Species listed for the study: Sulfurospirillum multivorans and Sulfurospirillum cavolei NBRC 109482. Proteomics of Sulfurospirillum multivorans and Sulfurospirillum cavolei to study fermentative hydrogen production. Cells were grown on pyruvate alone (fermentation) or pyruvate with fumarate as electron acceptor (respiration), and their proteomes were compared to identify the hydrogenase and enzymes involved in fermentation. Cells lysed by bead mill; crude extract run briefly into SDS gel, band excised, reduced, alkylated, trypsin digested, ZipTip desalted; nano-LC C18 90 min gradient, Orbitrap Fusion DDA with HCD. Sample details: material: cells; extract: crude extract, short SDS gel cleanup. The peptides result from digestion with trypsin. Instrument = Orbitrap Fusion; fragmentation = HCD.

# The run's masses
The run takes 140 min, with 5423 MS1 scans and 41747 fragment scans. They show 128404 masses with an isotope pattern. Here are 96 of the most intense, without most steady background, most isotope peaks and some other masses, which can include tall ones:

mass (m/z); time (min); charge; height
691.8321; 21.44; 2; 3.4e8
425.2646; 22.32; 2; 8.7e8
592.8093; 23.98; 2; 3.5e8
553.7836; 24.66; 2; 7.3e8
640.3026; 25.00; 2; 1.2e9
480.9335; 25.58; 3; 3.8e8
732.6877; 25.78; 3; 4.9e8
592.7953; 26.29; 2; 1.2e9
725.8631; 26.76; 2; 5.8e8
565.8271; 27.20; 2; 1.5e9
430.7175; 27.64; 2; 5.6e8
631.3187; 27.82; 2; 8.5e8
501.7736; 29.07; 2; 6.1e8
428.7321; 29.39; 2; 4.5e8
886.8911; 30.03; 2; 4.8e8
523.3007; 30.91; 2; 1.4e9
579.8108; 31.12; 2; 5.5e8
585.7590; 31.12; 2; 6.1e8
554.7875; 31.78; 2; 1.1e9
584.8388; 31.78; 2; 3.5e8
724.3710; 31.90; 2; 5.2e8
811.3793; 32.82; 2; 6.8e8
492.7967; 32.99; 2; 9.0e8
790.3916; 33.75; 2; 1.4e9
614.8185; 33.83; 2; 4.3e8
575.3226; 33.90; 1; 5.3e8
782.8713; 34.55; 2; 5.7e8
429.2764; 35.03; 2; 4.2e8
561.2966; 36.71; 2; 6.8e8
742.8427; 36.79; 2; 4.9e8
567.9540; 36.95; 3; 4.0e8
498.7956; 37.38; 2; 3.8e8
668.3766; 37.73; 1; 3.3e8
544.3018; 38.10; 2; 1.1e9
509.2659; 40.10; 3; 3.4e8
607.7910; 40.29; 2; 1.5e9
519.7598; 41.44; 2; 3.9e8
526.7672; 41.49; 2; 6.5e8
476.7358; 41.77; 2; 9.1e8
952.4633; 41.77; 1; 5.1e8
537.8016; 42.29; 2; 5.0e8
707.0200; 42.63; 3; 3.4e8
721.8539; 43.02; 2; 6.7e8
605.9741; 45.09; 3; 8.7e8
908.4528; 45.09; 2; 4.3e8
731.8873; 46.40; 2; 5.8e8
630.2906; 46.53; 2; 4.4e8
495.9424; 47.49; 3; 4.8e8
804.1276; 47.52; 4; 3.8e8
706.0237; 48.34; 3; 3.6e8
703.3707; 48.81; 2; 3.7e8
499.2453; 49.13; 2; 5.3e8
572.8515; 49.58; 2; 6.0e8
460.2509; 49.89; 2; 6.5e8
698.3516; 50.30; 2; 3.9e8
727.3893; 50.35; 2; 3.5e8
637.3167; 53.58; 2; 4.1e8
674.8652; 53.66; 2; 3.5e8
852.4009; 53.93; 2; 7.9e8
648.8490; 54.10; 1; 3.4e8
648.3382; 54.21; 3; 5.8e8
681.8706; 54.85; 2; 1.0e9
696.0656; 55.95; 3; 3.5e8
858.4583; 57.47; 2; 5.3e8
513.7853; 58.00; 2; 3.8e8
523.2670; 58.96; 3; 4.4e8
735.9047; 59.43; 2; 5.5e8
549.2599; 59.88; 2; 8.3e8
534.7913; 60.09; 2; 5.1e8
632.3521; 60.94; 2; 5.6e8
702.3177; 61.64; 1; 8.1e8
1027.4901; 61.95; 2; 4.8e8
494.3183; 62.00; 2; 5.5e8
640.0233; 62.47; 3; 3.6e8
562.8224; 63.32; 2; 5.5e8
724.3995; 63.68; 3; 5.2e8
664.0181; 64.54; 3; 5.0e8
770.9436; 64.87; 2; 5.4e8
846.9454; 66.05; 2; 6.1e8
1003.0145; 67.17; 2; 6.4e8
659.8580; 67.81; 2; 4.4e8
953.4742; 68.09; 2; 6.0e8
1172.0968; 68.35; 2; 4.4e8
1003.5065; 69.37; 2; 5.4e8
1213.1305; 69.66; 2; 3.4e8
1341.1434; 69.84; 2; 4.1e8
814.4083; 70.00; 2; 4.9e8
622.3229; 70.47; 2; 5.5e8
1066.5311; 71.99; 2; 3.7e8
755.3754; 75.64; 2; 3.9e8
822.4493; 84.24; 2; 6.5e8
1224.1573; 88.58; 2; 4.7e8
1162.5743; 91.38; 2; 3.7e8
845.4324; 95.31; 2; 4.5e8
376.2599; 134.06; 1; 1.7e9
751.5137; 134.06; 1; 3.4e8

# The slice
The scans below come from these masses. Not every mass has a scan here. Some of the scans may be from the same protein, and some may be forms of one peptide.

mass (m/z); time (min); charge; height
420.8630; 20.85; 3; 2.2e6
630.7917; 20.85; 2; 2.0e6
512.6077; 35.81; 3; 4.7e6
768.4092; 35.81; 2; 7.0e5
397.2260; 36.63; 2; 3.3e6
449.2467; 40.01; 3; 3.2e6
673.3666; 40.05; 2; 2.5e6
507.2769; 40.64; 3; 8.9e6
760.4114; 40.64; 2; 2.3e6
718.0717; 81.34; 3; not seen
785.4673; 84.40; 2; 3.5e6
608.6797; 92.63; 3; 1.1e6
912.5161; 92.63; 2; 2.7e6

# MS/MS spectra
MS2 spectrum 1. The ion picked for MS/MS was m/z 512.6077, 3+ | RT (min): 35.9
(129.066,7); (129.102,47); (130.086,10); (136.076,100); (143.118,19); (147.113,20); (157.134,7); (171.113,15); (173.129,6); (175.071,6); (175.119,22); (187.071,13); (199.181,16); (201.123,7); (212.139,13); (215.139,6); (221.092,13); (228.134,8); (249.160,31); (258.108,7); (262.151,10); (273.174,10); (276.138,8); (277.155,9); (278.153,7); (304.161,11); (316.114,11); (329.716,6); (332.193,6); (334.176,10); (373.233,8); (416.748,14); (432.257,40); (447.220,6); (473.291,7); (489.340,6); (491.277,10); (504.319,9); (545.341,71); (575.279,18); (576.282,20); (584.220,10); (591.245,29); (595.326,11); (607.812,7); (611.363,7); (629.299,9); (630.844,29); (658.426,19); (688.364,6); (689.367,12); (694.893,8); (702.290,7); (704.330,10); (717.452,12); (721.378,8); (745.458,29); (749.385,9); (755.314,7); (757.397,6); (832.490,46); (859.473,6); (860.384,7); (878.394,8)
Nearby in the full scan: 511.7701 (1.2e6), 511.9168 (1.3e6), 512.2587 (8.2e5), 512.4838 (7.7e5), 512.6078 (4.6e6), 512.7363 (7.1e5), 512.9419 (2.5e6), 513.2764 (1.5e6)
Peak identities: 545.341 (y4) | 832.490 (y7) | 432.257 (y3) | 630.844 (y11^2) | 745.458 (y6) | 591.245 (b5) | 175.119 (y1) | 658.426 (y5) | 416.748 (y7^2) | 212.139 (b2-CH4SO) | 187.071 (AD internal) | 304.161 (y2) | 316.114 (ADE internal) | 595.326 (y10^2) | 491.277 (p-CH4SO^3) | 704.330 (b6) | 273.174 (y4^2) | 276.138 (b2) | 878.394 (b8) | 373.233 (y6^2) | 694.893 (y12^2) | 473.291 (y8^2) | 860.384 (b8-H2O) | 201.123 (IS internal) | 173.129 (IS-CO internal) | 175.071 (SS internal) | 329.716 (y5^2)
Call: M(ox)KADEISSIIKER
Probability: 99%
Alternatives: nothing close
Protein: ATP synthase subunit alpha (atpA, A0AA86AK57)

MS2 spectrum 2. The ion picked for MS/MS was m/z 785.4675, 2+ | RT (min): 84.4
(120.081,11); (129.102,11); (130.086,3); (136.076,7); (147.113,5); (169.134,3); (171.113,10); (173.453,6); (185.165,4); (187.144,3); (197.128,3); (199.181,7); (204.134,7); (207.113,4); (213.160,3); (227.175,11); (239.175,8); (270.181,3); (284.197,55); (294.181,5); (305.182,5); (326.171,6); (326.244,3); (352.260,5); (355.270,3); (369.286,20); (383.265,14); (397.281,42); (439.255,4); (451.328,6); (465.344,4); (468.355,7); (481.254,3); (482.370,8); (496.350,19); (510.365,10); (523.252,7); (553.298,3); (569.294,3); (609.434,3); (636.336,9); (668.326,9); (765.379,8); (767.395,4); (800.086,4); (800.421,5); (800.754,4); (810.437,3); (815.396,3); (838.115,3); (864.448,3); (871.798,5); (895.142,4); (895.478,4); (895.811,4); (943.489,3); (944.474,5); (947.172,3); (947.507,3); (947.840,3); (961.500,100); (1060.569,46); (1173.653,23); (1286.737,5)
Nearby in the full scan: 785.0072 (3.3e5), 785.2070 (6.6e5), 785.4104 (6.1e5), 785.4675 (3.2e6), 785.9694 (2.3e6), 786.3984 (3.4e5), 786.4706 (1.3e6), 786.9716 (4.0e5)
Peak identities: 961.500 (y8) | 284.197 (b3) | 1060.569 (y9) | 397.281 (b4) | 1173.653 (y10) | 369.286 (a4) | 120.081 (imm F) | 227.175 (LL internal) | 129.102 (y1-H2O) | 510.365 (b5) | 171.113 (b2) | 668.326 (PVELND internal) | 636.336 (y5) | 482.370 (a5) | 765.379 (y6) | 523.252 (y4) | 199.181 (LL-CO internal) | 326.171 (PVE internal) | 1286.737 (y11) | 294.181 (y2) | 147.113 (y1) | 944.474 (y8-NH3) | 439.255 (PVEL internal) | 185.165 (IV-CO internal) | 326.244 (LIV internal) | 197.128 (VP internal) | 481.254 (y8^2) | 609.434 (b6) | 130.086 (y1-NH3) | 213.160 (IV internal) | 943.489 (y8-H2O) | 553.298 (PVELN internal) | 169.134 (VP-CO internal) | 864.448 (y7)
Call: IGLLIVPVELNDFK
Probability: 99%
Alternatives: nothing close
Protein: Type IIs restriction endonuclease (SMUL_3136, A0AA86AR79)

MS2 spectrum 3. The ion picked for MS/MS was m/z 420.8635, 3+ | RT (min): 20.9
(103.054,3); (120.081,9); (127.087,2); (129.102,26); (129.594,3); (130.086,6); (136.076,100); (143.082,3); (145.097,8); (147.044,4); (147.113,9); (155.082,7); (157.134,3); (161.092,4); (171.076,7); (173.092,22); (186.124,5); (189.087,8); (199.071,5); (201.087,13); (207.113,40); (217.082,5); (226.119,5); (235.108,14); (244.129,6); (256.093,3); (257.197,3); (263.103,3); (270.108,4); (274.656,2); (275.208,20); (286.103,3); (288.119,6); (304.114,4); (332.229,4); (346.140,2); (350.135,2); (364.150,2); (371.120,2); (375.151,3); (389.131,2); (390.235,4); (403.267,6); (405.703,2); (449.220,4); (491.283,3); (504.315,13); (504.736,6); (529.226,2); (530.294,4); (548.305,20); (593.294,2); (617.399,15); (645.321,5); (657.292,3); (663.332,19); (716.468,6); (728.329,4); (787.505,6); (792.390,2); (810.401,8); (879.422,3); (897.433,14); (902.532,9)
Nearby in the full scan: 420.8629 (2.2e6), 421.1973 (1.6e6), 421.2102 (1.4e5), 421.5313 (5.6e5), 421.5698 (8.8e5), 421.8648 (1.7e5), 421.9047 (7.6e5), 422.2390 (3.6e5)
Peak identities: 136.076 (imm Y) | 207.113 (a2) | 129.102 (y1-H2O) | 275.208 (y2) | 548.305 (y5) | 663.332 (y6) | 235.108 (b2) | 897.433 (y8) | 201.087 (AE internal) | 120.081 (imm F) | 147.113 (y1) | 810.401 (y7) | 189.087 (ES-CO internal) | 244.129 (DK internal) | 288.119 (AES internal) | 504.736 (y9-H2O^2) | 130.086 (y1-NH3) | 199.071 (ES-H2O internal) | 645.321 (y6-H2O) | 217.082 (ES internal) | 390.235 (y3) | 530.294 (y5-H2O) | 449.220 (y8^2) | 270.108 (AES-H2O internal) | 263.103 (FD internal) | 491.283 (y4) | 257.197 (y2-H2O) | 879.422 (y8-H2O) | 129.594 (y2-NH3^2) | 389.131 (DGTD internal) | 364.150 (b3) | 350.135 (SFD internal) | 274.656 (y5^2) | 405.703 (y7^2) | 792.390 (y7-H2O) | 346.140 (b3-H2O)
Call: YAESFDGTDKK
Probability: 99%
Alternatives: nothing close
Protein: Type IIs restriction endonuclease (SMUL_3136, A0AA86AR79)
Looks chimeric with: ATSTDAVLTAGKK (3+, m/z 421.57): 173.092 (b2) | 332.229 (y3) | 403.267 (y4) | 504.315 (y5) | 617.399 (y6) | 716.468 (y7) | 787.505 (y8) | 902.532 (y9)

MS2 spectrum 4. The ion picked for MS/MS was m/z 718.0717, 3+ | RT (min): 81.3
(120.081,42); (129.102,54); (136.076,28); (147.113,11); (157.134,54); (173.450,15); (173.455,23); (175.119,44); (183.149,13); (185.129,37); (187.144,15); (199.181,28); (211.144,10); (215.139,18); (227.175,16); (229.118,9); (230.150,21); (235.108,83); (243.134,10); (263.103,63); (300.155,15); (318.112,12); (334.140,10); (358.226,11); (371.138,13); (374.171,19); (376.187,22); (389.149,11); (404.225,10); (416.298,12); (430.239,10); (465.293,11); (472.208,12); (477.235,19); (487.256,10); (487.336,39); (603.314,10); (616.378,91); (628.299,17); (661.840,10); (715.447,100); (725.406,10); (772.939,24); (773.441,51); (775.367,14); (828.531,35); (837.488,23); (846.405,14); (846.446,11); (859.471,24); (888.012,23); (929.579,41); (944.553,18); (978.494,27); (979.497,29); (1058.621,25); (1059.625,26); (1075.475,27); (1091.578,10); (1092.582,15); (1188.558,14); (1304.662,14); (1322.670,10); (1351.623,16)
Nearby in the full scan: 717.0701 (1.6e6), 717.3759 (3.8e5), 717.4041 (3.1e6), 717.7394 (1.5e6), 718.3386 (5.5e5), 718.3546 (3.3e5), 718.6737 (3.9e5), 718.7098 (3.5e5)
Peak identities: no ion series assigned
Call: unknown
Part of the spectrum fits: ALADMAEVYINDAFGVC(cam)HR (3+, m/z 718.00): 175.119 (y1) | 185.129 (b2) | 472.208 (y3) | 628.299 (y5) | 775.367 (y6) | 846.405 (y7) | 1075.475 (y9) | 1188.558 (y10) | 1351.623 (y11)

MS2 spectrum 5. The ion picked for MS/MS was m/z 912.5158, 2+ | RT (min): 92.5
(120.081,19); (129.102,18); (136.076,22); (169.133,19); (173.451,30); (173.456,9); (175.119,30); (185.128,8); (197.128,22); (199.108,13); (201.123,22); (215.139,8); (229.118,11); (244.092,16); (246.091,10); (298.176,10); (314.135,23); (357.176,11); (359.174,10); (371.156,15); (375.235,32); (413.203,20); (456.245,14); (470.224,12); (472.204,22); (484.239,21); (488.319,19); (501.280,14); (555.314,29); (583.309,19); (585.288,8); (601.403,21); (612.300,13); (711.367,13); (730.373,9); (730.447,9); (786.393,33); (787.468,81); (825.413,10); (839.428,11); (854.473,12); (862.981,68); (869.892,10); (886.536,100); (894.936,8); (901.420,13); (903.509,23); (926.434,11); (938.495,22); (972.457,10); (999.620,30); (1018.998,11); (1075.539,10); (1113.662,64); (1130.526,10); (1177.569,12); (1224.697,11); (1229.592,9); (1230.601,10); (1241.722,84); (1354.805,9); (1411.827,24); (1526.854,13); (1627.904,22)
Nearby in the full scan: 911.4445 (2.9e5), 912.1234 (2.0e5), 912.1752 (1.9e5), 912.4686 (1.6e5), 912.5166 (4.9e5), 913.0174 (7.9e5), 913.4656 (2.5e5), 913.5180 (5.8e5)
Peak identities: 886.536 (y8) | 1241.722 (y11) | 787.468 (y7) | 862.981 (y16^2) | 1113.662 (y10) | 375.235 (y3) | 175.119 (y1) | 999.620 (y9) | 555.314 (a6) | 1411.827 (y13) | 314.135 (PTD internal) | 903.509 (p-H2O^2) | 201.123 (IS internal) | 938.495 (b9) | 197.128 (b2) | 1627.904 (y15) | 484.239 (PTDGI internal) | 601.403 (y5) | 413.203 (b4) | 583.309 (b6) | 488.319 (y4) | 169.133 (a2) | 371.156 (PTDG internal) | 1526.854 (y14) | 711.367 (b7) | 612.300 (PTDGIQ internal) | 199.108 (PT internal) | 470.224 (b5) | 854.473 (y16-NH3^2) | 1224.697 (y11-NH3) | 825.413 (b8) | 298.176 (b3) | 730.447 (y6) | 1354.805 (y12)
Call: VPTDGIQNIVGEIISLR
Probability: 99%
Alternatives: nothing close
Protein: Type IIs restriction endonuclease (SMUL_3136, A0AA86AR79)

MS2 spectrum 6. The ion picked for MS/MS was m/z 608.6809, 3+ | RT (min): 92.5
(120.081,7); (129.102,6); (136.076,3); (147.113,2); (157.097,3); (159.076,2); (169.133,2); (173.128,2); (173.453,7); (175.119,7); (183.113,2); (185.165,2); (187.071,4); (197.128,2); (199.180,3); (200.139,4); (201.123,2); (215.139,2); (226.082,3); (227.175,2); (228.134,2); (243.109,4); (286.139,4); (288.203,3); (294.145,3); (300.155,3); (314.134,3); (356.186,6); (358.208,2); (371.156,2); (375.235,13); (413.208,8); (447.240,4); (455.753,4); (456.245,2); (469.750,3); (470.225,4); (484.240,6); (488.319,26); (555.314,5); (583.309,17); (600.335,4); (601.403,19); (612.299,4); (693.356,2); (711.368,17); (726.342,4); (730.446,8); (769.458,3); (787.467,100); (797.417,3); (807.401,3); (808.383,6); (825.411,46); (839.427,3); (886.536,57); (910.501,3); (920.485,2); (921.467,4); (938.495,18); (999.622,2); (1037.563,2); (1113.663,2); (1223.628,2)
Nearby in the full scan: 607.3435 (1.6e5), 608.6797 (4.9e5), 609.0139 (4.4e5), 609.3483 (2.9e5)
The same neutral mass as scan 5, at another charge and at about the same time. Recurring here: that scan's y3, y4, y5, y6, y7, y8, y9 and y10.
Peak identities: 787.467 (y7) | 886.536 (y8) | 825.411 (b8) | 488.319 (y4) | 601.403 (y5) | 938.495 (b9) | 583.309 (b6) | 711.368 (b7) | 375.235 (y3) | 730.446 (y6) | 175.119 (y1) | 808.383 (b8-NH3) | 129.102 (VG-CO internal) | 484.240 (PTDGI internal) | 555.314 (a6) | 286.139 (DGI internal) | 200.139 (NI-CO internal) | 187.071 (GE internal) | 612.299 (PTDGIQ internal) | 243.109 (QN internal) | 470.225 (b5) | 921.467 (b9-NH3) | 288.203 (y2) | 199.180 (II-CO internal) | 300.155 (GEI internal) | 807.401 (b8-H2O) | 797.417 (a8) | 769.458 (y7-H2O) | 157.097 (VG internal) | 910.501 (a9) | 314.134 (PTD internal) | 201.123 (IS internal) | 371.156 (PTDG internal) | 197.128 (b2) | 183.113 (IS-H2O internal) | 1037.563 (b10) | 1223.628 (b12) | 920.485 (b9-H2O) | 999.622 (y9) | 358.208 (y3-NH3) | 227.175 (II internal) | 173.128 (IS-CO internal) | 159.076 (GE-CO internal) | 169.133 (a2) | 693.356 (b7-H2O) | 228.134 (NI internal) | 1113.663 (y10)
Call: VPTDGIQNIVGEIISLR
Probability: 95%
Alternatives: nothing close
Protein: Type IIs restriction endonuclease (SMUL_3136, A0AA86AR79)

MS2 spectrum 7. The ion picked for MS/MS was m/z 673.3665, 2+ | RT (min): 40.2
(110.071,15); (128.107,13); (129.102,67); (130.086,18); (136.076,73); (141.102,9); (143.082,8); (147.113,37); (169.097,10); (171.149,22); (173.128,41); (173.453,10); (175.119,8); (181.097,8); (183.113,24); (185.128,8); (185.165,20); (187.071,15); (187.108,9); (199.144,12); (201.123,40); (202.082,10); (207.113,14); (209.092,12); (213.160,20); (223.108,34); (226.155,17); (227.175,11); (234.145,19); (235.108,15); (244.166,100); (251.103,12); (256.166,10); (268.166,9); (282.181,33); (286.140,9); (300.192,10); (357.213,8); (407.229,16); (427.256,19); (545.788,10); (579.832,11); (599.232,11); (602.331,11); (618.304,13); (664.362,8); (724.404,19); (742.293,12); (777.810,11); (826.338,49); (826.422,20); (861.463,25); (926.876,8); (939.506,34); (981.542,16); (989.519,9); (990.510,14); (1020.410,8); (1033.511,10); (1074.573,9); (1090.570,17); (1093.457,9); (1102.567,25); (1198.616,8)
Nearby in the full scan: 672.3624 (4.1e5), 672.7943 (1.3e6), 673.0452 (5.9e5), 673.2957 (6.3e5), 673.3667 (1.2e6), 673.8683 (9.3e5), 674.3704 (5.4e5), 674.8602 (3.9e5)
Peak identities: 244.166 (y2) | 136.076 (imm Y) | 129.102 (y1-H2O) | 147.113 (y1) | 939.506 (b9) | 1102.567 (b10) | 861.463 (y7) | 826.422 (b8) | 724.404 (y6) | 130.086 (y1-NH3) | 1090.570 (y9) | 226.155 (y2-H2O) | 407.229 (y3) | 110.071 (imm H) | 602.331 (y10^2) | 256.166 (b3) | 545.788 (y9^2) | 989.519 (y8) | 1074.573 (a10) | 357.213 (b4) | 664.362 (p-H2O^2) | 143.082 (b2)
Call: AALTQHGFLYPK
Probability: 99%
Alternatives: nothing close
Protein: Type IIs restriction endonuclease (SMUL_3136, A0AA86AR79)

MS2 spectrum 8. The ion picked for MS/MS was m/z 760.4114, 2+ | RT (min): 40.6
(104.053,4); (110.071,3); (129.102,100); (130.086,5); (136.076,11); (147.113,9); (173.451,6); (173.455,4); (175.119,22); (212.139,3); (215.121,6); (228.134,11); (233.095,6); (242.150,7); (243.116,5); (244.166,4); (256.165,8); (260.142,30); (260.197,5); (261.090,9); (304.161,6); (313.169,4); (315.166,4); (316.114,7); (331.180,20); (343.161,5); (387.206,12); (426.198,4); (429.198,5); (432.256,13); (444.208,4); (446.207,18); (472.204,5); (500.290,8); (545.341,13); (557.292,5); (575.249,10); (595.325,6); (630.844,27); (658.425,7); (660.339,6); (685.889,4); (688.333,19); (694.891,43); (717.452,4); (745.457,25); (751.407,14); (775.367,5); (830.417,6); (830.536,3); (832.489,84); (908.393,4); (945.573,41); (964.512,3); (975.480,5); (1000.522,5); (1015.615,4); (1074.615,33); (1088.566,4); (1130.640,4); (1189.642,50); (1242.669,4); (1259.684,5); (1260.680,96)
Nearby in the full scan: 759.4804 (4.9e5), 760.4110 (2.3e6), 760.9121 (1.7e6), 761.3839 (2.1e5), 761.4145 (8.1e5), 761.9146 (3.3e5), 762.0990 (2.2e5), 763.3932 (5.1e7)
Compared with scan 1, this peptide measures about 15.99 Da lighter. The peaks in common include scan 1's y3, y4, y5, y6, y7, y10^2, y11^2 and y12^2. Shifted by that mass: that scan's b2 to 260.142, b5 to 575.249, b6 to 688.333.
Peak identities: 1260.680 (y11) | 832.489 (y7) | 1189.642 (y10) | 694.891 (y12^2) | 945.573 (y8) | 1074.615 (y9) | 260.142 (b2) | 630.844 (y11^2) | 745.457 (y6) | 175.119 (y1) | 331.180 (b3) | 688.333 (b6) | 446.207 (b4) | 751.407 (p-H2O^2) | 545.341 (y4) | 432.256 (y3) | 575.249 (b5) | 316.114 (ADE internal) | 658.425 (y5) | 660.339 (a6) | 304.161 (y2) | 595.325 (y10^2) | 429.198 (ADEI internal) | 243.116 (b2-NH3) | 975.480 (b9) | 775.367 (b7) | 1242.669 (y11-H2O) | 104.053 (imm M) | 1088.566 (b10) | 685.889 (y12-H2O^2) | 313.169 (b3-H2O)
Call: MKADEISSIIKER
Probability: 99%
Alternatives: nothing close
Protein: ATP synthase subunit alpha (atpA, A0AA86AK57)
Looks chimeric with: ADKEIVSQENLFK (2+, m/z 760.90): 147.113 (y1) | 315.166 (b3) | 444.208 (b4) | 557.292 (b5) | 964.512 (y8)

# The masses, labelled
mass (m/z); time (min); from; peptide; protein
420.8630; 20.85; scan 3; YAESFDGTDKK; Type IIs restriction endonuclease (A0AA86AR79)
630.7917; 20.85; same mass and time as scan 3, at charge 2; YAESFDGTDKK; Type IIs restriction endonuclease (A0AA86AR79)
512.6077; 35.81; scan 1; M(ox)KADEISSIIKER; atpA
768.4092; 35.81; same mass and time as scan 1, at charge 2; M(ox)KADEISSIIKER; atpA
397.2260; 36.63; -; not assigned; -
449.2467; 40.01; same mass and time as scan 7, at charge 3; AALTQHGFLYPK; Type IIs restriction endonuclease (A0AA86AR79)
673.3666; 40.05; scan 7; AALTQHGFLYPK; Type IIs restriction endonuclease (A0AA86AR79)
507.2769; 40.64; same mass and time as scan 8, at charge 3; MKADEISSIIKER; atpA
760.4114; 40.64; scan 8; MKADEISSIIKER; atpA
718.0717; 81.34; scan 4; not assigned; -
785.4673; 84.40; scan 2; IGLLIVPVELNDFK; Type IIs restriction endonuclease (A0AA86AR79)
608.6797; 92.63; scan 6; VPTDGIQNIVGEIISLR; Type IIs restriction endonuclease (A0AA86AR79)
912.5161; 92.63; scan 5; VPTDGIQNIVGEIISLR; Type IIs restriction endonuclease (A0AA86AR79)

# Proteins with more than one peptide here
- Scans 2, 3, 5, 6 and 7: 4 peptides of Type IIs restriction endonuclease (SMUL_3136, A0AA86AR79). These scans cover residues 68-79, 176-192, 464-474 and 505-518 of its 575 residues.